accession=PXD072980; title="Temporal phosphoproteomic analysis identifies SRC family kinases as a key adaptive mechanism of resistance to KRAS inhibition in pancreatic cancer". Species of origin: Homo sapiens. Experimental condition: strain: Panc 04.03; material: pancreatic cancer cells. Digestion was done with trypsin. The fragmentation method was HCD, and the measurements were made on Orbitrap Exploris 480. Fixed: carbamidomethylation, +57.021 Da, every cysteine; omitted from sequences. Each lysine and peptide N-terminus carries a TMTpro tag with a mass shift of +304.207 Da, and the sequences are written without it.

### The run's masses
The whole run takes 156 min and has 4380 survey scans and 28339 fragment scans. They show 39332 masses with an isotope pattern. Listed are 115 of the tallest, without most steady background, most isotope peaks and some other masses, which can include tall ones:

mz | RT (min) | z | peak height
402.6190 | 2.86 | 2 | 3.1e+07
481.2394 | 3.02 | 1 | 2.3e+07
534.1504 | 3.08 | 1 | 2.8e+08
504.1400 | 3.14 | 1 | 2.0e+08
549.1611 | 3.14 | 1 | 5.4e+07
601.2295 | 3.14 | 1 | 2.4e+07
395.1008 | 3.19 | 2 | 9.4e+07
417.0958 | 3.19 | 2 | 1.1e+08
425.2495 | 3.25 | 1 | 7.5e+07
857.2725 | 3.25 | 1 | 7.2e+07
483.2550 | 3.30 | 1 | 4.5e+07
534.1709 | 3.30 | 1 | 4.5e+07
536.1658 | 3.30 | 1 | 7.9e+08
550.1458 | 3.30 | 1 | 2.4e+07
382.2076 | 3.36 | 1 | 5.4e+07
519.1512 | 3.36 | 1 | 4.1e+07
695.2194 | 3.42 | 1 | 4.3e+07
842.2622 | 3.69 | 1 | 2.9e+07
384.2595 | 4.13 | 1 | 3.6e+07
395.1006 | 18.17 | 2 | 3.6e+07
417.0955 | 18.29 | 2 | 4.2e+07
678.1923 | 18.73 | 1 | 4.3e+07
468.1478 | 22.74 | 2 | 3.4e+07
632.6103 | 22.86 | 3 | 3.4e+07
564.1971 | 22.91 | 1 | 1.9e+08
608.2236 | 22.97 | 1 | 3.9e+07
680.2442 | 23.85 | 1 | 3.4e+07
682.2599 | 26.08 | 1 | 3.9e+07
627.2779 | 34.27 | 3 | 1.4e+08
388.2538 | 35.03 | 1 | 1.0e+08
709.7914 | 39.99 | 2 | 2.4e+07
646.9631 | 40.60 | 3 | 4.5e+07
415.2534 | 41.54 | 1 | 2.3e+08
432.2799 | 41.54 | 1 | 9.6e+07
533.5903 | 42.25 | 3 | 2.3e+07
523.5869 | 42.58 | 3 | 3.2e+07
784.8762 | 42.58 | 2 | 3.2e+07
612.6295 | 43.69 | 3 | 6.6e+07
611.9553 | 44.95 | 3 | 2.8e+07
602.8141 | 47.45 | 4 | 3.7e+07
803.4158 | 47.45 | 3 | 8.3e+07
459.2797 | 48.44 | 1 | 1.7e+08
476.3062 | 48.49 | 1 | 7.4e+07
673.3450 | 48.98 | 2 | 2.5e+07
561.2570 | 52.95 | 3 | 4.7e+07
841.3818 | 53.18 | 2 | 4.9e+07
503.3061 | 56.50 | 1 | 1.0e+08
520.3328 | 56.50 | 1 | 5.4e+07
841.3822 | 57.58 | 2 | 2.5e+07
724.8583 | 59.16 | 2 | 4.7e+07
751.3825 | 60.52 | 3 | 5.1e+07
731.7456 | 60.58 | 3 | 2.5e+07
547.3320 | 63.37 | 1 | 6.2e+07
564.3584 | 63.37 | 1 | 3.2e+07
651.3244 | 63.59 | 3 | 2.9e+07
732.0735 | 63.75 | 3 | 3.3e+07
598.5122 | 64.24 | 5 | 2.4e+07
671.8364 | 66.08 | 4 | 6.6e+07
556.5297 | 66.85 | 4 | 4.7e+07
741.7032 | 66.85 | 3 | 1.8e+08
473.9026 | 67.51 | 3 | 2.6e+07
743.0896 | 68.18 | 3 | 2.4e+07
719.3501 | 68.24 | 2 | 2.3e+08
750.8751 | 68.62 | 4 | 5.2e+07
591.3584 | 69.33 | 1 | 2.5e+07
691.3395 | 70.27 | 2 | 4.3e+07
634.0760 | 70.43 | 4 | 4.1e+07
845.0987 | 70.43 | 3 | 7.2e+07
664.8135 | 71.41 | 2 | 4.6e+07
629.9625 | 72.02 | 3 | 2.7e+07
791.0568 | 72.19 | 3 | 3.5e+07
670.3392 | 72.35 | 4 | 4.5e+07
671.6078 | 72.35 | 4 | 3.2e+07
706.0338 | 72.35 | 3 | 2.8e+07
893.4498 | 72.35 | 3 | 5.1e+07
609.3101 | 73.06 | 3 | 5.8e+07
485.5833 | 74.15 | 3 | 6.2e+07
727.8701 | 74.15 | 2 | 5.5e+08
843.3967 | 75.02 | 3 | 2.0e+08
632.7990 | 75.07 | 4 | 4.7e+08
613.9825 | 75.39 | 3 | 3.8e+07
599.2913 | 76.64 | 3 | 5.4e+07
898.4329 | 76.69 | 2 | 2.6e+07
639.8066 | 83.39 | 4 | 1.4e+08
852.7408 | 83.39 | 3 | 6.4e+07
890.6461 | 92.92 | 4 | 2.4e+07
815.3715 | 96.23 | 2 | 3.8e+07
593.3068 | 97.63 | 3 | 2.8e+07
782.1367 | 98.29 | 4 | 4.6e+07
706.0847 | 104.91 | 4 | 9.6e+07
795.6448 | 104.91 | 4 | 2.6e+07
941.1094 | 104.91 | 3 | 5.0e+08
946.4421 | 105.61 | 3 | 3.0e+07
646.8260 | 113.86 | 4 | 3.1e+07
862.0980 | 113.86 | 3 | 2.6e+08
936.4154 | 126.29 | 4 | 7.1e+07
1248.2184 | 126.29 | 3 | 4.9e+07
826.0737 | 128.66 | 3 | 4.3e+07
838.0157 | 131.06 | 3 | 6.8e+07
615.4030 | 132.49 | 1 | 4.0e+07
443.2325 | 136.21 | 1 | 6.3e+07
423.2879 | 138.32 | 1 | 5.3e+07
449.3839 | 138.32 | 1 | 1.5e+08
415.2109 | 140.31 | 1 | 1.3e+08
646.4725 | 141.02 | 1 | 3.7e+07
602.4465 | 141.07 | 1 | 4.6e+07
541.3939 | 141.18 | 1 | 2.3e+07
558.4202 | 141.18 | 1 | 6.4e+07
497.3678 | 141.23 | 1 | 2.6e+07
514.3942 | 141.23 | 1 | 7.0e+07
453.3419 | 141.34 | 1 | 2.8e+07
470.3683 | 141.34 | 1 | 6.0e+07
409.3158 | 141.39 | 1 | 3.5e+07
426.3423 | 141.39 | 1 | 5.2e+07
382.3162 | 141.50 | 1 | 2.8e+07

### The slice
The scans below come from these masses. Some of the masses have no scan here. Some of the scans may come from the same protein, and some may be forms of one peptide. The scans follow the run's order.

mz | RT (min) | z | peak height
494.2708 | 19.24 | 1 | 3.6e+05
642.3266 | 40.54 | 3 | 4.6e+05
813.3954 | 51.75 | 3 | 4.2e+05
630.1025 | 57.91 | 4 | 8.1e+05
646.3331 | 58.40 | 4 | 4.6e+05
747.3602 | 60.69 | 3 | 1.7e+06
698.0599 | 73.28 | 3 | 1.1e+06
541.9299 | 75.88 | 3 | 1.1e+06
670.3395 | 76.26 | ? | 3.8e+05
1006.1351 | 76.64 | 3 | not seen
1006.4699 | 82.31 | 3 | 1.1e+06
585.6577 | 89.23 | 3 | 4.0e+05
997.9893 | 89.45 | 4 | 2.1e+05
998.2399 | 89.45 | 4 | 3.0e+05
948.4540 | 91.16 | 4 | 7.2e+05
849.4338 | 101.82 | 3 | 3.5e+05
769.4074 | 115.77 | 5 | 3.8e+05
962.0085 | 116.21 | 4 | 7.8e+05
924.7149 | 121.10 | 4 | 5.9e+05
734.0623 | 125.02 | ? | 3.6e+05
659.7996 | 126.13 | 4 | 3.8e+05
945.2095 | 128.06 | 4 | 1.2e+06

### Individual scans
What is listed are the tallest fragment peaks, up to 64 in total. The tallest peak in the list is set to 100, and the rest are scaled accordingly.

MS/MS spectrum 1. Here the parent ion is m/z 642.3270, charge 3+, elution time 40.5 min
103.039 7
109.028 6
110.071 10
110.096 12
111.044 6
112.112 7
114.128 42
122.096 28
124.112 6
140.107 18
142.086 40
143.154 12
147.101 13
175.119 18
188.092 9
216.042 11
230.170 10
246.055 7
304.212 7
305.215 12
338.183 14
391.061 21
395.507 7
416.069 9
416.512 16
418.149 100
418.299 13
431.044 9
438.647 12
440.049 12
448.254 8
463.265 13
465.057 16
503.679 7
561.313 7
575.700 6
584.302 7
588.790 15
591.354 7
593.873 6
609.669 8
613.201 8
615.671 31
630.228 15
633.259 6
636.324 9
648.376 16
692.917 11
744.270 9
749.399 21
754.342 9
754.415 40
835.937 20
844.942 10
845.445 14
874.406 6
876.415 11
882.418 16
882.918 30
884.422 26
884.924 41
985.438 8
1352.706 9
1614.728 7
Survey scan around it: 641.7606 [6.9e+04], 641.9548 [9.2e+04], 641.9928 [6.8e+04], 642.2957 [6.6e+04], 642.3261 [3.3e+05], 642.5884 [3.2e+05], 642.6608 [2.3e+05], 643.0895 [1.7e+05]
Rank 1: ISEDKNPDY[Phospho]R
Confidence: 0.99
Competing matches: none
Fragment matches:
m/z 175.12: y1
m/z 418.15: y2
m/z 630.23: y4
m/z 744.27: y5
m/z 588.79: y6²⁺
m/z 754.34: y9²⁺
m/z 418.30: b1
m/z 749.40: b4
m/z 591.35: b5²⁺
m/z 648.38: b6²⁺
m/z 754.42: b8²⁺
m/z 613.20: y4-NH3
m/z 609.67: prec-H3PO4³⁺
m/z 636.32: prec-H2O³⁺
m/z 216.04: imm. Y(ph)
m/z 305.22: cleaved tag

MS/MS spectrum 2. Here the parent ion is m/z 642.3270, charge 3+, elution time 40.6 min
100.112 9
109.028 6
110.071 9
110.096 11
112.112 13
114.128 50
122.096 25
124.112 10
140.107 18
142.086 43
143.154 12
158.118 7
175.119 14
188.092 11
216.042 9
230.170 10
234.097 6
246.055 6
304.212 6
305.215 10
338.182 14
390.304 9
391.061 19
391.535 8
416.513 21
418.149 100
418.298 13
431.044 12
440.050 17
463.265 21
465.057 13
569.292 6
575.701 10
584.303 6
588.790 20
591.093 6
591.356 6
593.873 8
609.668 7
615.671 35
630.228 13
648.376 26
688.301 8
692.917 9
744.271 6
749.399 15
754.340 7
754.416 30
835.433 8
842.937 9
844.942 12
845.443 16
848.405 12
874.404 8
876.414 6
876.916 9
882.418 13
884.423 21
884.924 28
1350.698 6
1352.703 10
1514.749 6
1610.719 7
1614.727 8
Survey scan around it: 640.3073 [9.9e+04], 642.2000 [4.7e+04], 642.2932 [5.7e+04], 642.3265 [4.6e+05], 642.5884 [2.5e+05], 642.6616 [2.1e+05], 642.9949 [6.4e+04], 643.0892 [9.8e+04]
Same precursor as scan 1 and at about the same time. Recurring here: scan 1's b6²⁺, b8²⁺, y1, y2, y4, y5, y6²⁺ and y9²⁺.
Rank 1: ISEDKNPDY[Phospho]R
Confidence: 0.99
Competing matches: none
Fragment matches:
m/z 175.12: y1
m/z 418.15: y2
m/z 630.23: y4
m/z 744.27: y5
m/z 588.79: y6²⁺
m/z 754.34: y9²⁺
m/z 418.30: b1
m/z 749.40: b4
m/z 591.36: b5²⁺
m/z 648.38: b6²⁺
m/z 754.42: b8²⁺
m/z 390.30: a1
m/z 609.67: prec-H3PO4³⁺
m/z 216.04: imm. Y(ph)
m/z 305.22: cleaved tag

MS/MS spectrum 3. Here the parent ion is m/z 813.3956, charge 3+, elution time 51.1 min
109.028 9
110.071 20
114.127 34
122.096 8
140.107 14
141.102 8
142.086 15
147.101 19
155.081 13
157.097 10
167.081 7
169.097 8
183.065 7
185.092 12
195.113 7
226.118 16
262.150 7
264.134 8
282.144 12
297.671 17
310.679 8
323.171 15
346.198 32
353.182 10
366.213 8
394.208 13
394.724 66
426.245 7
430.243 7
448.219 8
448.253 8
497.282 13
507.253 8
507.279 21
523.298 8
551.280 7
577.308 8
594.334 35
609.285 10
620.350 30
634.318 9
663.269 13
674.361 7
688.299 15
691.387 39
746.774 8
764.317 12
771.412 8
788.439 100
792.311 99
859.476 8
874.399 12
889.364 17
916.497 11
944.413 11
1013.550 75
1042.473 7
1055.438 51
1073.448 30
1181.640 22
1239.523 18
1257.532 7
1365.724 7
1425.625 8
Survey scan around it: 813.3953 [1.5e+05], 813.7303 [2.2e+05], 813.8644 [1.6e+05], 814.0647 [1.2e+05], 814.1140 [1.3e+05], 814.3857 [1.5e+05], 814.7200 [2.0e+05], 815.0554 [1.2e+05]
Rank 1: DY[Phospho]EPPSPSPAPGAPPPPPQR
Confidence: 0.98
Competing matches: none
Fragment matches:
m/z 497.28: y4
m/z 594.33: y5
m/z 297.67: y5²⁺
m/z 691.39: y6
m/z 346.20: y6²⁺
m/z 788.44: y7
m/z 394.72: y7²⁺
m/z 859.48: y8
m/z 430.24: y8²⁺
m/z 916.50: y9
m/z 1013.55: y10
m/z 507.28: y10²⁺
m/z 1181.64: y12
m/z 1365.72: y14
m/z 663.27: b2
m/z 792.31: b3
m/z 889.36: b4
m/z 1073.45: b6
m/z 1257.53: b8
m/z 1425.63: b10
m/z 577.31: y5-NH3
m/z 674.36: y6-NH3
m/z 771.41: y7-NH3
m/z 1055.44: b6-H2O
m/z 1239.52: b8-H2O
m/z 764.32: a3
m/z 141.10: PA-CO internal
m/z 155.08: PG internal
m/z 157.10: PS-CO internal
m/z 167.08: PS-H2O internal
m/z 169.10: PA internal
m/z 185.09: PS internal
m/z 195.11: PP internal
m/z 226.12: PQ internal
m/z 264.13: PPS-H2O internal
m/z 282.14: PPS internal
m/z 323.17: PPQ internal
m/z 353.18: PSPA internal
m/z 394.21: PAPGA internal
m/z 507.25: PSPAPG internal

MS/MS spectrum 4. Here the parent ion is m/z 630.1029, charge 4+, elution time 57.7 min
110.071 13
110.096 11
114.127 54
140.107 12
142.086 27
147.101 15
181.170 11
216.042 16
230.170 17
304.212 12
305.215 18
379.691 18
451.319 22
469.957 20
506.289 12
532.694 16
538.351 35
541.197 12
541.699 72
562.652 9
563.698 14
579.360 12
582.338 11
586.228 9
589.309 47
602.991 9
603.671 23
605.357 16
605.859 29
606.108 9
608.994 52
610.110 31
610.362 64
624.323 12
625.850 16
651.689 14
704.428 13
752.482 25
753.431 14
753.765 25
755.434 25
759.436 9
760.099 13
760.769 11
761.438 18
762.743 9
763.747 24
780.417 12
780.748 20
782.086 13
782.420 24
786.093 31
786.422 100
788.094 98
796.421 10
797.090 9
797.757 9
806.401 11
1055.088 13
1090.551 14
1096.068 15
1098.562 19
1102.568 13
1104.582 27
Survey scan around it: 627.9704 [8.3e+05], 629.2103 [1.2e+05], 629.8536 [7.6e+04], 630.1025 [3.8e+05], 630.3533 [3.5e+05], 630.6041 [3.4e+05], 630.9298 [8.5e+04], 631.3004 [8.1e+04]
Rank 1: SNVVRKDY[Phospho]DTLSK
Confidence: 0.90
Competing matches: none
Fragment matches:
m/z 451.32: y1
m/z 538.35: y2
m/z 752.48: y4
m/z 506.29: b2
m/z 605.36: b3
m/z 704.43: b4
m/z 469.96: b7³⁺
m/z 589.31: b9³⁺
m/z 625.85: prec-NH3⁴⁺
m/z 216.04: imm. Y(ph)
m/z 305.22: cleaved tag

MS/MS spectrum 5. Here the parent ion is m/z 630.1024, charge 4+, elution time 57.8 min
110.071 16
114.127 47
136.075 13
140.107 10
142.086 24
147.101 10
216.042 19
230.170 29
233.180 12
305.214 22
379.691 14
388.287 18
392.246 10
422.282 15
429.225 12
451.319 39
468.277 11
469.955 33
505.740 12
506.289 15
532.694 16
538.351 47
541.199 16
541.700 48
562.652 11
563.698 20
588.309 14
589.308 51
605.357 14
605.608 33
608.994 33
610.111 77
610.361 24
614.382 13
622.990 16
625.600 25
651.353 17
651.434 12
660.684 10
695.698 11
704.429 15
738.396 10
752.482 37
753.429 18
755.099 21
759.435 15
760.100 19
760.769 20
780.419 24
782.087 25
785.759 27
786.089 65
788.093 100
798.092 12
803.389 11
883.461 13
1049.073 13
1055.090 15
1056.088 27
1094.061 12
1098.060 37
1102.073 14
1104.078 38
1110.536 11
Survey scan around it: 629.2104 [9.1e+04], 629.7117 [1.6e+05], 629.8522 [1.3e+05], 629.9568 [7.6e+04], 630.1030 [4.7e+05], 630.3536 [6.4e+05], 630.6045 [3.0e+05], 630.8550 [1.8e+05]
The same precursor as scan 4 and at about the same time. The peaks in common include that scan's b2, b3, b4, b7³⁺, b9³⁺, y1, y2 and y4.
Rank 1: SNVVRKDY[Phospho]DTLSK
Confidence: 0.99
Competing matches: none
Fragment matches:
m/z 451.32: y1
m/z 538.35: y2
m/z 651.43: y3
m/z 752.48: y4
m/z 1110.54: y6
m/z 392.25: b1
m/z 506.29: b2
m/z 605.36: b3
m/z 704.43: b4
m/z 469.96: b7³⁺
m/z 883.46: b9²⁺
m/z 589.31: b9³⁺
m/z 622.99: b10³⁺
m/z 660.68: b11³⁺
m/z 605.61: prec-H3PO4⁴⁺
m/z 625.60: prec-H2O⁴⁺
m/z 136.08: imm. Y
m/z 216.04: imm. Y(ph)
m/z 305.21: cleaved tag

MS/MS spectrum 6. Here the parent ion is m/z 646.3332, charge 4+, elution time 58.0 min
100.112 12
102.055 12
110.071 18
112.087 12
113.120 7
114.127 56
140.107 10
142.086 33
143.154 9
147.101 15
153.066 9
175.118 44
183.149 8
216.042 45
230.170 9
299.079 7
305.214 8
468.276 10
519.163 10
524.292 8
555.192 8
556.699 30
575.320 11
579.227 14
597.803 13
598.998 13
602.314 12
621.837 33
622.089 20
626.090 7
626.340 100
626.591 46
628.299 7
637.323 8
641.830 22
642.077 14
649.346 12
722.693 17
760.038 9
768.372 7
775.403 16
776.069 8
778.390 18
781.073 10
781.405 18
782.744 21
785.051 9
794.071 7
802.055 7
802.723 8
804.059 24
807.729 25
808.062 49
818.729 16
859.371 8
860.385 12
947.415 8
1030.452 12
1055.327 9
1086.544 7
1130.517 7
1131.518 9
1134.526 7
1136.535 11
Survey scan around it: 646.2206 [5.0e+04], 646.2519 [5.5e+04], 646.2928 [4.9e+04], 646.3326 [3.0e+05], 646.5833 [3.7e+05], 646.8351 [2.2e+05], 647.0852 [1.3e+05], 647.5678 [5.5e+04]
Rank 1: SQEELREDKAY[Phospho]QLER
Confidence: 0.99
Competing matches: none
Fragment matches:
m/z 175.12: y1
m/z 859.37: y6
m/z 768.37: y9²⁺
m/z 602.31: y11³⁺
m/z 649.35: b3
m/z 778.39: b4
m/z 524.29: b6²⁺
m/z 575.32: b9³⁺
m/z 599.00: b10³⁺
m/z 722.69: b12³⁺
m/z 637.32: b8-H2O²⁺
m/z 621.84: prec-H3PO4⁴⁺
m/z 641.83: prec-H2O⁴⁺
m/z 642.08: prec-NH3⁴⁺
m/z 102.06: imm. E
m/z 112.09: imm. R-NH3
m/z 216.04: imm. Y(ph)
m/z 305.21: cleaved tag
m/z 622.09: prec-H3PO4⁴⁺+i

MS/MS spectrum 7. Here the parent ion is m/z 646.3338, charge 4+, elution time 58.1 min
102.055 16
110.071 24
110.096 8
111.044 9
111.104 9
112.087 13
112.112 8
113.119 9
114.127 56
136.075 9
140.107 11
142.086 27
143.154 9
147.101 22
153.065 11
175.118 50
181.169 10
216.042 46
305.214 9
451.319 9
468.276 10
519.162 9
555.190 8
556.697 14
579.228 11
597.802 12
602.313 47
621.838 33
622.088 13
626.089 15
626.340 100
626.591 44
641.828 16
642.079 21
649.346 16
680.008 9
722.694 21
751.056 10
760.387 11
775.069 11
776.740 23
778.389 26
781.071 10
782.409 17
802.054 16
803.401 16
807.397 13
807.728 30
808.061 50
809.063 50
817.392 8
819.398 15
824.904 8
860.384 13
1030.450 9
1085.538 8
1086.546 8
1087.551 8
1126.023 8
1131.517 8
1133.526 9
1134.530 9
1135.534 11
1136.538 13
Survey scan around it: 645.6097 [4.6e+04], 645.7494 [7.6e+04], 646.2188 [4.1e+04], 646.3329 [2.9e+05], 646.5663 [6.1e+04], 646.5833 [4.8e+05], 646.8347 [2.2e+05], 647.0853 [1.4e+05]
Same precursor as scan 6 and at about the same time. Shared peaks include that scan's b3, b4, b12³⁺, y1 and y11³⁺.
Rank 1: SQEELREDKAY[Phospho]QLER
Confidence: 0.90
Competing matches: none
Fragment matches:
m/z 175.12: y1
m/z 602.31: y11³⁺
m/z 649.35: b3
m/z 778.39: b4
m/z 680.01: b11³⁺
m/z 722.69: b12³⁺
m/z 760.39: b13³⁺
m/z 803.40: b14³⁺
m/z 621.84: prec-H3PO4⁴⁺
m/z 641.83: prec-H2O⁴⁺
m/z 642.08: prec-NH3⁴⁺
m/z 102.06: imm. E
m/z 112.09: imm. R-NH3
m/z 136.08: imm. Y
m/z 216.04: imm. Y(ph)
m/z 305.21: cleaved tag
m/z 622.09: prec-H3PO4⁴⁺+i

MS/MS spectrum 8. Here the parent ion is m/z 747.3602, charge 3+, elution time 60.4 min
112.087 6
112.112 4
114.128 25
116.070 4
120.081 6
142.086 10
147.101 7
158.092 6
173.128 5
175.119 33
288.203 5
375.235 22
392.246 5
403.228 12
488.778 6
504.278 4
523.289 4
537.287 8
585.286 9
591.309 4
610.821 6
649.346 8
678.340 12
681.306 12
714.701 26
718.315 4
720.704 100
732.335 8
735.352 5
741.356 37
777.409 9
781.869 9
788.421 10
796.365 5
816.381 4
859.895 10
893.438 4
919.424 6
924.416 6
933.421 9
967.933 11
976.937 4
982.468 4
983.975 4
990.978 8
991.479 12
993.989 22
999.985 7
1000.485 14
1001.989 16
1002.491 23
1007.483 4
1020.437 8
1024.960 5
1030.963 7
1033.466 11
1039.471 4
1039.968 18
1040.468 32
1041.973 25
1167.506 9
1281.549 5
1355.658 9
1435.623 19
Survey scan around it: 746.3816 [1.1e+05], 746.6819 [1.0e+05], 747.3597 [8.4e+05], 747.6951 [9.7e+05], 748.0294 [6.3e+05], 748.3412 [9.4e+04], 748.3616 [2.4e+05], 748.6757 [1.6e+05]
Rank 1: SQERPGNFY[Phospho]VSSESIR
Confidence: 0.99
Competing matches: none
Fragment matches:
m/z 175.12: y1
m/z 288.20: y2
m/z 375.24: y3
m/z 504.28: y4
m/z 591.31: y5
m/z 678.34: y6
m/z 777.41: y7
m/z 1020.44: y8
m/z 1167.51: y9
m/z 1281.55: y10
m/z 1435.62: y12
m/z 718.32: y12²⁺
m/z 796.37: y13²⁺
m/z 392.25: b1
m/z 649.35: b3
m/z 403.23: b4²⁺
m/z 537.29: b7²⁺
m/z 610.82: b8²⁺
m/z 732.34: b9²⁺
m/z 781.87: b10²⁺
m/z 933.42: b13²⁺
m/z 976.94: b14²⁺
m/z 158.09: y1-NH3
m/z 788.42: b4-NH3
m/z 816.38: b11-H2O²⁺
m/z 859.90: b12-H2O²⁺
m/z 924.42: b13-H2O²⁺
m/z 967.93: b14-H2O²⁺
m/z 1024.96: b15-NH3²⁺
m/z 714.70: prec-H3PO4³⁺
m/z 741.36: prec-H2O³⁺
m/z 112.09: imm. R-NH3
m/z 120.08: imm. F

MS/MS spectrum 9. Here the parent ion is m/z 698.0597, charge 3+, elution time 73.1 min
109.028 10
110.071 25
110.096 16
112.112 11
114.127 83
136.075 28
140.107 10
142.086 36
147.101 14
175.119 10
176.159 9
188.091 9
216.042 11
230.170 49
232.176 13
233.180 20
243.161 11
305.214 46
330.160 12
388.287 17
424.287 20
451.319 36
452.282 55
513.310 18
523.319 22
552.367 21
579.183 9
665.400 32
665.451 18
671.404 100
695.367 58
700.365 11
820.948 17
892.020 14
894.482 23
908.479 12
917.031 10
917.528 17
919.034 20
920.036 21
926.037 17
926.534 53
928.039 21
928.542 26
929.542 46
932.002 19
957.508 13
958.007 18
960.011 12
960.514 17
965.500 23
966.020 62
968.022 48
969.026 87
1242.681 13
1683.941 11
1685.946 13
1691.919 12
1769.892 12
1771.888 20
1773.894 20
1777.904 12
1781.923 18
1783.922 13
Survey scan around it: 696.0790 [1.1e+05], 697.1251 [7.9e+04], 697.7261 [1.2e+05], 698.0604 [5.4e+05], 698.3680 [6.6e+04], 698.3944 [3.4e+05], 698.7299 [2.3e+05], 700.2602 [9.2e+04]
Rank 1: FAGDKGY[Phospho]LTK
Confidence: 0.99
Competing matches: none
Fragment matches:
m/z 451.32: y1
m/z 552.37: y2
m/z 665.45: y3
m/z 908.48: y4
m/z 965.50: y5
m/z 820.95: y9²⁺
m/z 452.28: b1
m/z 523.32: b2
m/z 695.37: b4
m/z 424.29: a1
m/z 665.40: prec-H3PO4³⁺
m/z 136.08: imm. Y
m/z 216.04: imm. Y(ph)
m/z 305.21: cleaved tag

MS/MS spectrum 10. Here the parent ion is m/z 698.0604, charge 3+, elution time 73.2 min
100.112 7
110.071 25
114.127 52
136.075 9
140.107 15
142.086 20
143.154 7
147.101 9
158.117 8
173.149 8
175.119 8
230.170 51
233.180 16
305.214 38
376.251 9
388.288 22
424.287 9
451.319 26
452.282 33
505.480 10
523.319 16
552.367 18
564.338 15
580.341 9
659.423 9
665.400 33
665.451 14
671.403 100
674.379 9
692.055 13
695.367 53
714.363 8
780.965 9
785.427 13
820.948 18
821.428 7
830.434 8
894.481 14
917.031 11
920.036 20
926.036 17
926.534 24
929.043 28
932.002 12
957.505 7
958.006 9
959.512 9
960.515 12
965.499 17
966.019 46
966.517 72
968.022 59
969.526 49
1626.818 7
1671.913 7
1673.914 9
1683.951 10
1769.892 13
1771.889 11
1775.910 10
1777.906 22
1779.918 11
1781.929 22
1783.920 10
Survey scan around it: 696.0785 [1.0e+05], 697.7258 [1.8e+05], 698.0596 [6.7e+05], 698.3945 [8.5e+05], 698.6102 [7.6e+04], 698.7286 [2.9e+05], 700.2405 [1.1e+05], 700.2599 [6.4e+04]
Same precursor as scan 9 and at about the same time. Shared peaks include that scan's b1, b2, b4, y1, y2, y3, y5 and y9²⁺.
Rank 1: FAGDKGY[Phospho]LTK
Confidence: 0.99
Competing matches: none
Fragment matches:
m/z 451.32: y1
m/z 552.37: y2
m/z 665.45: y3
m/z 965.50: y5
m/z 785.43: y8²⁺
m/z 820.95: y9²⁺
m/z 452.28: b1
m/z 523.32: b2
m/z 580.34: b3
m/z 695.37: b4
m/z 564.34: b5²⁺
m/z 714.36: b7²⁺
m/z 821.43: b9²⁺
m/z 424.29: a1
m/z 665.40: prec-H3PO4³⁺
m/z 692.06: prec-H2O³⁺
m/z 136.08: imm. Y
m/z 305.21: cleaved tag

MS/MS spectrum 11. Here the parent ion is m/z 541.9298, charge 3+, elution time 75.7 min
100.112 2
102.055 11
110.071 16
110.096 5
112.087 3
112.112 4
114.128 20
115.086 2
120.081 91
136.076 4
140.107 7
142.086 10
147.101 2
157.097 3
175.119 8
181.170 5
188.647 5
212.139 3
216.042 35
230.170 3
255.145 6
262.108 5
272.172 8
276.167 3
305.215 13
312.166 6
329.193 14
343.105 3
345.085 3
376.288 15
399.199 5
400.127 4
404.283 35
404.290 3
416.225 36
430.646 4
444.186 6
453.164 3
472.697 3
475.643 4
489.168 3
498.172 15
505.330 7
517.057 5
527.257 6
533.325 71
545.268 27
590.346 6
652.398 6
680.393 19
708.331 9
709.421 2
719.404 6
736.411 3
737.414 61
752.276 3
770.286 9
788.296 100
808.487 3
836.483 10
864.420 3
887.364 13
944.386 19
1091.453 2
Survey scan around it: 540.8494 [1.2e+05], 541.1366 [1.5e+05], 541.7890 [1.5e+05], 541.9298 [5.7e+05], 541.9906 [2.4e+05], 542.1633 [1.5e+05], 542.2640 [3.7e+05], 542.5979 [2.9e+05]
Rank 1: VEFGVY[Phospho]ESGPR
Confidence: 0.99
Competing matches: none
Fragment matches:
m/z 175.12: y1
m/z 272.17: y2
m/z 329.19: y3
m/z 416.23: y4
m/z 545.27: y5
m/z 788.30: y6
m/z 887.36: y7
m/z 444.19: y7²⁺
m/z 944.39: y8
m/z 472.70: y8²⁺
m/z 1091.45: y9
m/z 404.28: b1
m/z 533.33: b2
m/z 680.39: b3
m/z 737.41: b4
m/z 836.48: b5
m/z 255.15: y2-NH3
m/z 312.17: y3-NH3
m/z 399.20: y4-NH3
m/z 527.26: y5-H2O
m/z 770.29: y6-H2O
m/z 719.40: b4-H2O
m/z 376.29: a1
m/z 505.33: a2
m/z 652.40: a3
m/z 709.42: a4
m/z 808.49: a5
m/z 157.10: GV internal
m/z 343.11: VY[Phospho] internal
m/z 400.13: GVY[Phospho] internal
m/z 102.06: imm. E
m/z 112.09: imm. R-NH3
m/z 120.08: imm. F
m/z 136.08: imm. Y
m/z 216.04: imm. Y(ph)
m/z 305.22: cleaved tag

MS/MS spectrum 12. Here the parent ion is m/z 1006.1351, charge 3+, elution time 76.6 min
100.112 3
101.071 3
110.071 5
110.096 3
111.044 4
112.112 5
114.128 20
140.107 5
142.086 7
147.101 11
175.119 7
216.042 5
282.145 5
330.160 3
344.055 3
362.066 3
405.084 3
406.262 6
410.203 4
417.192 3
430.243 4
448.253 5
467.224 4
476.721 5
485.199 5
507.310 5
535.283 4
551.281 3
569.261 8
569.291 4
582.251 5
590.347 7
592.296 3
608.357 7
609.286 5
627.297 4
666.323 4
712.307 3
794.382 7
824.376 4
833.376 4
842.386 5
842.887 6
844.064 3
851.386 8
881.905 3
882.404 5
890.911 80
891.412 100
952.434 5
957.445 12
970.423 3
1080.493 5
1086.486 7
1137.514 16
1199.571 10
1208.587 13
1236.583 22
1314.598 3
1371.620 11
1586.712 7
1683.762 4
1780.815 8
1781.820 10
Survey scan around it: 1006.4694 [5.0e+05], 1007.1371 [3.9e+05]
Rank 1: TTTY[Phospho]TQGVPPSQGDLEYQMSTTAR
Confidence: 0.99
Competing matches: none
Fragment matches:
m/z 175.12: y1
m/z 448.25: y4
m/z 535.28: y5
m/z 666.32: y6
m/z 794.38: y7
m/z 957.45: y8
m/z 1086.49: y9
m/z 1199.57: y10
m/z 1314.60: y11
m/z 1371.62: y12
m/z 1586.71: y14
m/z 1683.76: y15
m/z 842.39: y15²⁺
m/z 1780.82: y16
m/z 890.91: y16²⁺
m/z 406.26: b1
m/z 507.31: b2
m/z 608.36: b3
m/z 851.39: b4
m/z 952.43: b5
m/z 1080.49: b6
m/z 1137.51: b7
m/z 1236.58: b8
m/z 430.24: y4-H2O
m/z 881.91: y16-H2O²⁺
m/z 882.40: y16-NH3²⁺
m/z 590.35: b3-H2O
m/z 833.38: b4-H2O
m/z 1208.59: a8
m/z 282.15: PPS internal
m/z 410.20: PPSQ internal
m/z 467.22: PPSQG internal
m/z 485.20: PSQGD internal
m/z 582.25: PPSQGD internal
m/z 101.07: imm. Q
m/z 216.04: imm. Y(ph)
m/z 842.89: y15²⁺+i
m/z 891.41: y16²⁺+i
m/z 1781.82: y16+i

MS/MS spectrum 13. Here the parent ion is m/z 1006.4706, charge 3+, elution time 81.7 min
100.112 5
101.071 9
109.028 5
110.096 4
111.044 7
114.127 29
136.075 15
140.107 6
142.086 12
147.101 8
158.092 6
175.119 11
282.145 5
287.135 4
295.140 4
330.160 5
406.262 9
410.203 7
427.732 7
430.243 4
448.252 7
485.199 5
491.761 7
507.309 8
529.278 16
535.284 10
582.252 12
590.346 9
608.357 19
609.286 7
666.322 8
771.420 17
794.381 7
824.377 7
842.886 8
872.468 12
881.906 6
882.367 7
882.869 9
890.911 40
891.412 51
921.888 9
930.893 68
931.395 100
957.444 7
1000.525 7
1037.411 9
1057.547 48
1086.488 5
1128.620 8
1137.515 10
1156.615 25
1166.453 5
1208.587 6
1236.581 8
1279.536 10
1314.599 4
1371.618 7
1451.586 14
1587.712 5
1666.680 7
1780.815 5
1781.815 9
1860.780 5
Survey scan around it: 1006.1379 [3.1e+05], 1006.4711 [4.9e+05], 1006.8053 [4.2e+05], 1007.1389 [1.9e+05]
Rank 1: TTTYTQGVPPSQGDLEY[Phospho]QMSTTAR selected as M+1
Confidence: 0.99
Competing matches: none
Fragment matches:
m/z 175.12: y1
m/z 448.25: y4
m/z 535.28: y5
m/z 666.32: y6
m/z 794.38: y7
m/z 1037.41: y8
m/z 1166.45: y9
m/z 1279.54: y10
m/z 1451.59: y12
m/z 1666.68: y14
m/z 882.37: y15²⁺
m/z 1860.78: y16
m/z 930.89: y16²⁺
m/z 406.26: b1
m/z 507.31: b2
m/z 608.36: b3
m/z 771.42: b4
m/z 872.47: b5
m/z 1000.53: b6
m/z 1057.55: b7
m/z 1156.62: b8
m/z 158.09: y1-NH3
m/z 430.24: y4-H2O
m/z 921.89: y16-H2O²⁺
m/z 590.35: b3-H2O
m/z 1128.62: a8
m/z 282.15: PPS internal
m/z 287.14: TQG internal
m/z 410.20: PPSQ internal
m/z 485.20: PSQGD internal
m/z 582.25: PPSQGD internal
m/z 101.07: imm. Q
m/z 136.08: imm. Y
m/z 882.87: y15²⁺+i
m/z 931.40: y16²⁺+i

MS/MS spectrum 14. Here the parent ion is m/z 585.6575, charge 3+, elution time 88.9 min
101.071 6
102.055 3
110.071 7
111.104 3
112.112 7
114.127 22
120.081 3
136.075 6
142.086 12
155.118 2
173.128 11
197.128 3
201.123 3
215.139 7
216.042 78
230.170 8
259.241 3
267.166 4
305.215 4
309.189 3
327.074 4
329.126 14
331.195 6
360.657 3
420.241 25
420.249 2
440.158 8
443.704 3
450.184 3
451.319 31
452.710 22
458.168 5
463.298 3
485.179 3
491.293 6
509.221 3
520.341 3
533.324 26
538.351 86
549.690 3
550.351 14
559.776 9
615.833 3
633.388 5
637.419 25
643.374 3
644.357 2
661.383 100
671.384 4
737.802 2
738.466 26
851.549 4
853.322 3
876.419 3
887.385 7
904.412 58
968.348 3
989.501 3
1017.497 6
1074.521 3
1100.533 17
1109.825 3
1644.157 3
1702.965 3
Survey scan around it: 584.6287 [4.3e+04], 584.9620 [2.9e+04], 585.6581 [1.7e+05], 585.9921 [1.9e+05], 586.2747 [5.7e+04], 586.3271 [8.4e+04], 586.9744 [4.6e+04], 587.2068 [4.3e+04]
Rank 1: DLQY[Phospho]ITVSK
Confidence: 0.99
Competing matches: none
Fragment matches:
m/z 451.32: y1
m/z 538.35: y2
m/z 637.42: y3
m/z 738.47: y4
m/z 851.55: y5
m/z 420.24: b1
m/z 533.32: b2
m/z 661.38: b3
m/z 904.41: b4
m/z 1017.50: b5
m/z 520.34: y2-H2O
m/z 643.37: b3-H2O
m/z 644.36: b3-NH3
m/z 887.39: b4-NH3
m/z 1100.53: b6-H2O
m/z 633.39: a3
m/z 876.42: a4
m/z 989.50: a5
m/z 173.13: TV-CO internal
m/z 197.13: IT-H2O internal
m/z 201.12: TV internal
m/z 215.14: IT internal
m/z 440.16: Y[Phospho]IT-H2O internal
m/z 458.17: Y[Phospho]IT internal
m/z 485.18: LQY[Phospho] internal
m/z 101.07: imm. Q
m/z 136.08: imm. Y
m/z 216.04: imm. Y(ph)
m/z 305.22: cleaved tag

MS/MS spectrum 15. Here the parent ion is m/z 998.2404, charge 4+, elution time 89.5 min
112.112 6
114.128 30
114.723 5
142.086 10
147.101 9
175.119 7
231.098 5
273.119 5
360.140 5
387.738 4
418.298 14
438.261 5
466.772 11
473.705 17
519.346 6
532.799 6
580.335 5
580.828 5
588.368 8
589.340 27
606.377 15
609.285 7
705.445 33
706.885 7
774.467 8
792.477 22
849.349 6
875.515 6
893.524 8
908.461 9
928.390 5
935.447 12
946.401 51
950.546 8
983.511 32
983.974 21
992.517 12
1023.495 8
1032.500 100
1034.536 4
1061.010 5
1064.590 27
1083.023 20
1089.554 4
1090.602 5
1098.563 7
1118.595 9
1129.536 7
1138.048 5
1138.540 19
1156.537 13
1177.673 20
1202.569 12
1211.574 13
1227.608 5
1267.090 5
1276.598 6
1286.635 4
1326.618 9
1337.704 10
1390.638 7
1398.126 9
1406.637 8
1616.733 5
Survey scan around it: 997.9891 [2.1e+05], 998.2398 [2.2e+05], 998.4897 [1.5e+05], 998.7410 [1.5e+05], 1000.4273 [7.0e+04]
Rank 1: ITSVSTGNLCTEEQTPPPRPEAYPIPTQTY[Phospho]TR selected as M+1
Confidence: 0.99
Competing matches: none
Fragment matches:
m/z 175.12: y1
m/z 849.35: y6
m/z 946.40: y7
m/z 473.71: y7²⁺
m/z 1156.54: y9
m/z 1390.64: y11
m/z 1616.73: y13
m/z 935.45: y15²⁺
m/z 983.97: y16²⁺
m/z 1032.50: y17²⁺
m/z 1083.02: y18²⁺
m/z 1211.57: y20²⁺
m/z 1326.62: y22²⁺
m/z 1406.64: y23²⁺
m/z 418.30: b1
m/z 519.35: b2
m/z 606.38: b3
m/z 705.45: b4
m/z 792.48: b5
m/z 893.52: b6
m/z 950.55: b7
m/z 1064.59: b8
m/z 1177.67: b9
m/z 1337.70: b10
m/z 928.39: y7-H2O
m/z 1023.50: y17-H2O²⁺
m/z 1138.05: y19-H2O²⁺
m/z 1202.57: y20-H2O²⁺
m/z 1267.09: y21-H2O²⁺
m/z 1398.13: y23-NH3²⁺
m/z 588.37: b3-H2O
m/z 774.47: b5-H2O
m/z 875.52: b6-H2O
m/z 231.10: TE internal
m/z 273.12: TGN internal
m/z 360.14: TEE internal

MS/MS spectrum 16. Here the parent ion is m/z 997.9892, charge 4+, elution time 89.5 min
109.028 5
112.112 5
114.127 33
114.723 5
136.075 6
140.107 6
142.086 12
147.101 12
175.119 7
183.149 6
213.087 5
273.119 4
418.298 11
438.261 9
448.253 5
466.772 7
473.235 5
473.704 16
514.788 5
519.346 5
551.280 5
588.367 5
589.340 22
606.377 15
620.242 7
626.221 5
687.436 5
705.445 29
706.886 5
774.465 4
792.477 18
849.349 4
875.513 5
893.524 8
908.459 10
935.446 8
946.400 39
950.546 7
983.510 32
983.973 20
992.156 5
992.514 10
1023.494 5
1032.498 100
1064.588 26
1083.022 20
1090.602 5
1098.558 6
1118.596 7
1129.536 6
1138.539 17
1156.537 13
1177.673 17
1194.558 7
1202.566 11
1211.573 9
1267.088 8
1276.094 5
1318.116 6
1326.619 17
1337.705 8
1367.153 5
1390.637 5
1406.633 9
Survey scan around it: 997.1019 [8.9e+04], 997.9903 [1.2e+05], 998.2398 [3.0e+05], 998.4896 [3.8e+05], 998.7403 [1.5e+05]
Rank 1: ITSVSTGNLCTEEQTPPPRPEAYPIPTQTY[Phospho]TR
Confidence: 0.99
Competing matches: none
Fragment matches:
m/z 175.12: y1
m/z 620.24: y4
m/z 849.35: y6
m/z 946.40: y7
m/z 473.70: y7²⁺
m/z 1156.54: y9
m/z 1390.64: y11
m/z 935.45: y15²⁺
m/z 983.97: y16²⁺
m/z 1032.50: y17²⁺
m/z 1083.02: y18²⁺
m/z 1211.57: y20²⁺
m/z 1276.09: y21²⁺
m/z 1326.62: y22²⁺
m/z 1406.63: y23²⁺
m/z 418.30: b1
m/z 519.35: b2
m/z 606.38: b3
m/z 705.45: b4
m/z 792.48: b5
m/z 893.52: b6
m/z 950.55: b7
m/z 1064.59: b8
m/z 1177.67: b9
m/z 1337.71: b10
m/z 1023.49: y17-H2O²⁺
m/z 1202.57: y20-H2O²⁺
m/z 1267.09: y21-H2O²⁺
m/z 1318.12: y22-NH3²⁺
m/z 588.37: b3-H2O
m/z 687.44: b4-H2O
m/z 774.47: b5-H2O
m/z 875.51: b6-H2O
m/z 273.12: TGN internal
m/z 136.08: imm. Y

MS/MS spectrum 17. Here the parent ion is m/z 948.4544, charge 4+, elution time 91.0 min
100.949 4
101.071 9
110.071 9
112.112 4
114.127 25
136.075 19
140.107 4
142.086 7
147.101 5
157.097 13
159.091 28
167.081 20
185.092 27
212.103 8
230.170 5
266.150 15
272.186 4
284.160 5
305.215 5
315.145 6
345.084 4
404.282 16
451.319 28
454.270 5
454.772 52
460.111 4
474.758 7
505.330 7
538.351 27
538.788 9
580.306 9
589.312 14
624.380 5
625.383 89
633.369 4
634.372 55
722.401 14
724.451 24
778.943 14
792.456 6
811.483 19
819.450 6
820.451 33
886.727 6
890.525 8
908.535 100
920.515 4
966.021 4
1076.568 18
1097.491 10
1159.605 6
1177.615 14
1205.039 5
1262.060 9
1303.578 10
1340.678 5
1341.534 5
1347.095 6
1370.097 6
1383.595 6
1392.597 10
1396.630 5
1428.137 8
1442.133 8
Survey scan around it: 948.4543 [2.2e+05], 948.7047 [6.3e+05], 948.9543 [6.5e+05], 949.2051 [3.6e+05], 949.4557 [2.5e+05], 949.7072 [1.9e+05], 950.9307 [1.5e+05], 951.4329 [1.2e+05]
Rank 1: VTEWQQTYTY[Phospho]DSGIHSGANTCVPSVSSK
Confidence: 0.85
Competing matches: VTEWQQTY[Phospho]TYDSGIHSGANTCVPSVSSK [0.05]
Fragment matches (top candidate):
m/z 451.32: y1
m/z 538.35: y2
m/z 625.38: y3
m/z 724.45: y4
m/z 811.48: y5
m/z 908.54: y6
m/z 454.77: y6²⁺
m/z 404.28: b1
m/z 505.33: b2
m/z 634.37: b3
m/z 820.45: b4
m/z 1076.57: b6
m/z 1177.62: b7
m/z 1340.68: b8
m/z 1097.49: b15²⁺
m/z 1205.04: b18²⁺
m/z 1262.06: b19²⁺
m/z 1392.60: b21²⁺
m/z 1442.13: b22²⁺
m/z 890.53: y6-H2O
m/z 1159.61: b7-H2O
m/z 1303.58: b20-H2O²⁺
m/z 1383.60: b21-H2O²⁺
m/z 792.46: a4
m/z 157.10: PS-CO internal
m/z 167.08: PS-H2O internal
m/z 185.09: PS internal
m/z 266.15: VPS-H2O internal
m/z 284.16: VPS internal
m/z 315.15: WQ internal
m/z 345.08: TY[Phospho] internal
m/z 460.11: TY[Phospho]D internal
m/z 101.07: imm. Q
m/z 110.07: imm. H
m/z 136.08: imm. Y
m/z 159.09: imm. W
m/z 305.22: cleaved tag

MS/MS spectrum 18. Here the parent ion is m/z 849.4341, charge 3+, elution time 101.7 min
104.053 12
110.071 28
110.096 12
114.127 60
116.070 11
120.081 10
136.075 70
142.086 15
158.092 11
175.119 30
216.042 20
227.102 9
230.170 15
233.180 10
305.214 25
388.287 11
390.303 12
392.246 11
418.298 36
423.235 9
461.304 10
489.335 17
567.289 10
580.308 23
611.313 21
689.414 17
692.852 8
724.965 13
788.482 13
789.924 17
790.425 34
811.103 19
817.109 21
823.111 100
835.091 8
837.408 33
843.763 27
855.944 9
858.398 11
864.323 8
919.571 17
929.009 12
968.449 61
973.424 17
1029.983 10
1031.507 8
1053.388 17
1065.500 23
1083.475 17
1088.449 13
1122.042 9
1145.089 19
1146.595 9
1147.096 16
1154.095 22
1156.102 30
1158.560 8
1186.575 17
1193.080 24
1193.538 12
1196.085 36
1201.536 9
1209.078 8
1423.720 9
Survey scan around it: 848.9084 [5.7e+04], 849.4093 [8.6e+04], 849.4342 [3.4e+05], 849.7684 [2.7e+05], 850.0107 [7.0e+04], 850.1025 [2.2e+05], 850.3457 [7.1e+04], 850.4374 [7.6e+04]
Rank 1: LAAEVY[Phospho]KDMPETSFTR
Confidence: 0.99
Competing matches: none
Fragment matches:
m/z 175.12: y1
m/z 423.24: y3
m/z 611.31: y5
m/z 837.41: y7
m/z 968.45: y8
m/z 1083.48: y9
m/z 418.30: b1
m/z 489.34: b2
m/z 689.41: b4
m/z 788.48: b5
m/z 1031.51: b6
m/z 789.92: b8²⁺
m/z 158.09: y1-NH3
m/z 390.30: a1
m/z 843.76: prec-NH3³⁺
m/z 104.05: imm. M
m/z 120.08: imm. F
m/z 136.08: imm. Y
m/z 216.04: imm. Y(ph)
m/z 305.21: cleaved tag

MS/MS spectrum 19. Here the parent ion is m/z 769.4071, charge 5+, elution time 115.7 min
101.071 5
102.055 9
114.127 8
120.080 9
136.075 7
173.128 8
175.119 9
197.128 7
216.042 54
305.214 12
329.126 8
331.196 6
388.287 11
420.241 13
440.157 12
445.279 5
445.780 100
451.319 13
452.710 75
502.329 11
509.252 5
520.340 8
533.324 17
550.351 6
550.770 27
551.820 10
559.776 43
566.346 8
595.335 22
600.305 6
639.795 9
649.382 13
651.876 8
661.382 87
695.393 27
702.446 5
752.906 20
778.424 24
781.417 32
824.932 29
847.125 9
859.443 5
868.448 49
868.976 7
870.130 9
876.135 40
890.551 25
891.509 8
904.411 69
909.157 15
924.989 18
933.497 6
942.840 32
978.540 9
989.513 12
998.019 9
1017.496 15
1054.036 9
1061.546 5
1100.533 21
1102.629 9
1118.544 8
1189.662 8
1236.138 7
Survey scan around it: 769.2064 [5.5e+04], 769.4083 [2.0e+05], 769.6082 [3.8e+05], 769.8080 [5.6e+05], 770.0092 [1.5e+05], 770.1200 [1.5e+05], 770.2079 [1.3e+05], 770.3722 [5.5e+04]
Against scan 14, this peptide measures about 2088.05 Da heavier. The peaks in common include that scan's b1, b2, b3, b4 and b5.
Rank 1: DLQY[Phospho]ITVSKEELSSGDSLSPDPWKR
Confidence: 0.99
Competing matches: none
Fragment matches:
m/z 175.12: y1
m/z 890.55: y4
m/z 445.78: y4²⁺
m/z 1102.63: y6
m/z 551.82: y6²⁺
m/z 1189.66: y7
m/z 595.34: y7²⁺
m/z 651.88: y8²⁺
m/z 695.39: y9²⁺
m/z 752.91: y10²⁺
m/z 781.42: y11²⁺
m/z 824.93: y12²⁺
m/z 868.45: y13²⁺
m/z 924.99: y14²⁺
m/z 989.51: y15²⁺
m/z 1054.04: y16²⁺
m/z 847.13: y17³⁺
m/z 876.14: y18³⁺
m/z 909.16: y19³⁺
m/z 942.84: y20³⁺
m/z 1061.55: y22³⁺
m/z 420.24: b1
m/z 533.32: b2
m/z 661.38: b3
m/z 904.41: b4
m/z 1017.50: b5
m/z 1118.54: b6
m/z 868.98: b9²⁺
m/z 933.50: b10²⁺
m/z 998.02: b11²⁺
m/z 859.44: y13-H2O²⁺
m/z 1100.53: b6-H2O
m/z 502.33: SK-H2O internal
m/z 520.34: SK internal
m/z 649.38: SKE internal
m/z 778.42: SKEE internal
m/z 101.07: imm. Q
m/z 102.06: imm. E
m/z 136.08: imm. Y
m/z 216.04: imm. Y(ph)
m/z 305.21: cleaved tag

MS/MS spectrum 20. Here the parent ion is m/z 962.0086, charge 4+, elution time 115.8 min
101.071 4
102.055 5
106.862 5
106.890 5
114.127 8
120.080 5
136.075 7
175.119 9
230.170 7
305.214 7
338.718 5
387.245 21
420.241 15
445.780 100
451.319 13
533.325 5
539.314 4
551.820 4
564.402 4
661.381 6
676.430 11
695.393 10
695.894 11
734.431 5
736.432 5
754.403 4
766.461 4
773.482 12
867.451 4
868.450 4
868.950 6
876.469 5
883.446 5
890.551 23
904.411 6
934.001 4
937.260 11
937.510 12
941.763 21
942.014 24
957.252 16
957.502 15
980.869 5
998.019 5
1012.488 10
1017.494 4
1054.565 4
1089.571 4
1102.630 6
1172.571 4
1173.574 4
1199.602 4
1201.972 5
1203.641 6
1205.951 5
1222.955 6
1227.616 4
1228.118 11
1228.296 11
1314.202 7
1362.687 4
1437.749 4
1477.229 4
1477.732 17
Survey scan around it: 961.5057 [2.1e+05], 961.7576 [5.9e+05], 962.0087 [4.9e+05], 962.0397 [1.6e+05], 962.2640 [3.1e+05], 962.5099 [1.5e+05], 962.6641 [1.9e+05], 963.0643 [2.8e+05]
Rank 1: DLQY[Phospho]ITVSKEELSSGDSLSPDPWKR selected as M+2
Confidence: 0.90
Competing matches: none
Fragment matches:
m/z 175.12: y1
m/z 890.55: y4
m/z 445.78: y4²⁺
m/z 1102.63: y6
m/z 551.82: y6²⁺
m/z 695.39: y9²⁺
m/z 868.45: y13²⁺
m/z 420.24: b1
m/z 533.33: b2
m/z 661.38: b3
m/z 904.41: b4
m/z 1017.49: b5
m/z 998.02: b11²⁺
m/z 1054.57: b12²⁺
m/z 1227.62: b16²⁺
m/z 1477.23: b21²⁺
m/z 1199.60: b7-H2O
m/z 1089.57: b13-NH3²⁺
m/z 1362.69: b19-NH3²⁺
m/z 957.25: prec-NH3⁴⁺
m/z 101.07: imm. Q
m/z 102.06: imm. E
m/z 136.08: imm. Y
m/z 305.21: cleaved tag
m/z 695.89: y9²⁺+i
m/z 868.95: y13²⁺+i
m/z 957.50: prec-NH3⁴⁺+i
m/z 1228.12: b16²⁺+i
m/z 1477.73: b21²⁺+i

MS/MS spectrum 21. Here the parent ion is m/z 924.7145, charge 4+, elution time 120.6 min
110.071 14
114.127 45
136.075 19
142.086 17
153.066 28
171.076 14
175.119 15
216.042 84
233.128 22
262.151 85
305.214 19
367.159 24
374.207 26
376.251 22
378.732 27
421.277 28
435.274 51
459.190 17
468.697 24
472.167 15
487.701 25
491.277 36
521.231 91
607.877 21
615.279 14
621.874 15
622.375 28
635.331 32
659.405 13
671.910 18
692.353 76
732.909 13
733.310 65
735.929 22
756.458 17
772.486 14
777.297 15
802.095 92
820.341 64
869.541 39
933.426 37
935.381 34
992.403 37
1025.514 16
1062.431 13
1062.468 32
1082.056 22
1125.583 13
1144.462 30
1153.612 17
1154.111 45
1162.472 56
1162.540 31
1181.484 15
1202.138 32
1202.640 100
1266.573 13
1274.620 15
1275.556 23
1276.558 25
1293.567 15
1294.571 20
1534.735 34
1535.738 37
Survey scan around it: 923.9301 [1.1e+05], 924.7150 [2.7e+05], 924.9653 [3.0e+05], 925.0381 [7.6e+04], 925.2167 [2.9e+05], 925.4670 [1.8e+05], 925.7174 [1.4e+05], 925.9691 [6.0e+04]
Rank 1: ADGSGY[Phospho]GSTLPPEKLPYLVELSPDGSDSR
Confidence: 0.99
Competing matches: none
Fragment matches:
m/z 175.12: y1
m/z 262.15: y2
m/z 521.23: y5
m/z 733.31: y7
m/z 367.16: y7²⁺
m/z 820.34: y8
m/z 933.43: y9
m/z 1062.47: y10
m/z 1274.62: y12
m/z 1534.74: y14
m/z 1153.61: y18²⁺
m/z 1202.14: y19²⁺
m/z 376.25: b1
m/z 491.28: b2
m/z 635.33: b4
m/z 692.35: b5
m/z 935.38: b6
m/z 992.40: b7
m/z 1293.57: b10
m/z 1162.47: b9-H2O
m/z 1275.56: b10-H2O
m/z 374.21: LPY internal
m/z 472.17: PDGSD internal
m/z 659.41: PEK internal
m/z 756.46: PPEK internal
m/z 772.49: PEKL internal
m/z 869.54: PPEKL internal
m/z 136.08: imm. Y
m/z 216.04: imm. Y(ph)
m/z 305.21: cleaved tag
m/z 1154.11: y18²⁺+i
m/z 1276.56: b10-H2O+i
m/z 1294.57: b10+i
m/z 1535.74: y14+i

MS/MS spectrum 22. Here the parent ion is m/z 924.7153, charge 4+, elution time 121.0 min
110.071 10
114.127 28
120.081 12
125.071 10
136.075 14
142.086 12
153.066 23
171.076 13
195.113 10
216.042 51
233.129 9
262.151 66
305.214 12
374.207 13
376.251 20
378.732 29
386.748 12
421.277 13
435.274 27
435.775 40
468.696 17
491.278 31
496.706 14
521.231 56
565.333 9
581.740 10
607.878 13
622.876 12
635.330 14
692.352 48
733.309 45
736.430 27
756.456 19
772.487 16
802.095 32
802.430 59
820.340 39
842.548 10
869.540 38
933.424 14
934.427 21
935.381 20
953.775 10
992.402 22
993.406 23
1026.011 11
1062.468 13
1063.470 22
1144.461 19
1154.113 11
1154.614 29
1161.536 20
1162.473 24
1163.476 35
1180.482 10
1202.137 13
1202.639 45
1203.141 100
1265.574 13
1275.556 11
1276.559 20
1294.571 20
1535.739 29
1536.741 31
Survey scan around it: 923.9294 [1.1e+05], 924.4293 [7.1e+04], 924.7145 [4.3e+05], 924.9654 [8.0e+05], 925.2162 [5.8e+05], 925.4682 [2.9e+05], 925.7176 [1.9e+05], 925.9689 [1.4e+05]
Same precursor as scan 21 and at about the same time. Shared peaks include that scan's b7, y2, y5, y7, y8, y9, y10 and y19²⁺.
Rank 1: ADGSGY[Phospho]GSTLPPEKLPYLVELSPDGSDSR
Confidence: 0.99
Competing matches: none
Fragment matches:
m/z 262.15: y2
m/z 521.23: y5
m/z 733.31: y7
m/z 820.34: y8
m/z 933.42: y9
m/z 1062.47: y10
m/z 1161.54: y11
m/z 1202.14: y19²⁺
m/z 376.25: b1
m/z 491.28: b2
m/z 635.33: b4
m/z 692.35: b5
m/z 935.38: b6
m/z 992.40: b7
m/z 1180.48: b9
m/z 1162.47: b9-H2O
m/z 1275.56: b10-H2O
m/z 374.21: LPY internal
m/z 756.46: PPEK internal
m/z 772.49: PEKL internal
m/z 869.54: PPEKL internal
m/z 136.08: imm. Y
m/z 216.04: imm. Y(ph)
m/z 305.21: cleaved tag
m/z 993.41: b7+i

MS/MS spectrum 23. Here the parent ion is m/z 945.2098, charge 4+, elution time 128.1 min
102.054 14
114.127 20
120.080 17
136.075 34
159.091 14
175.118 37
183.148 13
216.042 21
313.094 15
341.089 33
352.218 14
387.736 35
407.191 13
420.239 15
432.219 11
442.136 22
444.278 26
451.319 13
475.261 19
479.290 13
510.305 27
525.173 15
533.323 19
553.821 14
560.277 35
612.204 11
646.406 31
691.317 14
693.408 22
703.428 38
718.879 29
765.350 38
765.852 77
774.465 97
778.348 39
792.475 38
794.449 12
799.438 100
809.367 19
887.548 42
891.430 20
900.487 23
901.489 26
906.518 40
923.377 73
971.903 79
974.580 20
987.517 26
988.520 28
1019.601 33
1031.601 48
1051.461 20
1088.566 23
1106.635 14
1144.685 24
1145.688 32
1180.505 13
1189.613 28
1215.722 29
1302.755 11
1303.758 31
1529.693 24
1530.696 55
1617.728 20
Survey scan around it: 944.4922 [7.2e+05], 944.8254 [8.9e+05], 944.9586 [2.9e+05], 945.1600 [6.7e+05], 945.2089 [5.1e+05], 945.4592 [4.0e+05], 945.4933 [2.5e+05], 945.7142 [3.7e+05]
Rank 1: SISTVNLSENSSVVIPPPDY[Phospho]LECLSMGAAADR selected as M+1
Confidence: 0.90
Competing matches: none
Fragment matches:
m/z 175.12: y1
m/z 432.22: y4
m/z 560.28: y6
m/z 691.32: y7
m/z 778.35: y8
m/z 891.43: y9
m/z 1051.46: y10
m/z 1180.51: y11
m/z 923.38: y16²⁺
m/z 971.90: y17²⁺
m/z 693.41: b4
m/z 792.48: b5
m/z 906.52: b6
m/z 1019.60: b7
m/z 1106.64: b8
m/z 774.47: b5-H2O
m/z 407.19: PPPD internal
m/z 102.05: imm. E
m/z 136.08: imm. Y
m/z 216.04: imm. Y(ph)

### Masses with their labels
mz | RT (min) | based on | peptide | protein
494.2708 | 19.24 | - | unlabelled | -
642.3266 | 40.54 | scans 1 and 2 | ISEDKNPDY[Phospho]R | JUP
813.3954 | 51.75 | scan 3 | DY[Phospho]EPPSPSPAPGAPPPPPQR | AFDN
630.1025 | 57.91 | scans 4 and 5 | SNVVRKDY[Phospho]DTLSK | BAIAP2L1
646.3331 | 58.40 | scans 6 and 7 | SQEELREDKAY[Phospho]QLER | AFDN
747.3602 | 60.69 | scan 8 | SQERPGNFY[Phospho]VSSESIR | PIK3AP1
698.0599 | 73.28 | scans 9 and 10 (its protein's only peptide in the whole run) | FAGDKGY[Phospho]LTK | S100A10 (rests on one peptide)
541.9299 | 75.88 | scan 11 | VEFGVY[Phospho]ESGPR | PIK3AP1
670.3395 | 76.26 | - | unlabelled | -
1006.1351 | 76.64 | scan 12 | TTTY[Phospho]TQGVPPSQGDLEYQMSTTAR | JUP
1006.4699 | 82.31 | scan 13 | TTTYTQGVPPSQGDLEY[Phospho]QMSTTAR selected as M+1 | JUP
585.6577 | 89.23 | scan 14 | DLQY[Phospho]ITVSK | AFDN
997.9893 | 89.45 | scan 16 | ITSVSTGNLCTEEQTPPPRPEAYPIPTQTY[Phospho]TR | AFDN
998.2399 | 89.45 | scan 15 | ITSVSTGNLCTEEQTPPPRPEAYPIPTQTY[Phospho]TR selected as M+1 | AFDN
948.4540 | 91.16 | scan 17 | VTEWQQTYTY[Phospho]DSGIHSGANTCVPSVSSK (site uncertain) | JUP
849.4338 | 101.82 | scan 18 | LAAEVY[Phospho]KDMPETSFTR | AFDN
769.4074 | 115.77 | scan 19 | DLQY[Phospho]ITVSKEELSSGDSLSPDPWKR | AFDN
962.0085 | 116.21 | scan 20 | DLQY[Phospho]ITVSKEELSSGDSLSPDPWKR selected as M+2 | AFDN
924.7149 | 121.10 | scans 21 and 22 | ADGSGY[Phospho]GSTLPPEKLPYLVELSPDGSDSR | a variant or close relative of AFDN
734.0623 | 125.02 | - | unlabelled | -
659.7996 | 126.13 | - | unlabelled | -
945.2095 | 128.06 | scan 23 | SISTVNLSENSSVVIPPPDY[Phospho]LECLSMGAAADR selected as M+1 | BAIAP2L1

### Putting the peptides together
- Scans 1, 2, 12, 13 and 17: 3 peptides of Junction plakoglobin (JUP, P14923). These scans cover residues 13-40, 58-81 and 652-661 of its 745 residues.
- Scans 3, 6, 7, 14, 15, 16, 18, 19, 20, 21 and 22: 7 peptides of Afadin (AFDN, P55196) or of its close relatives.
- Scans 4, 5 and 23: 2 peptides of BAR/IMD domain-containing adapter protein 2-like 1 (BAIAP2L1, Q9UHR4). These scans cover residues 267-279 and 420-451 of its 511 residues.
- Scans 8 and 11: 2 peptides of Phosphoinositide 3-kinase adapter protein 1 (PIK3AP1, Q6ZUJ8). These scans cover residues 562-577 and 689-699 of its 805 residues.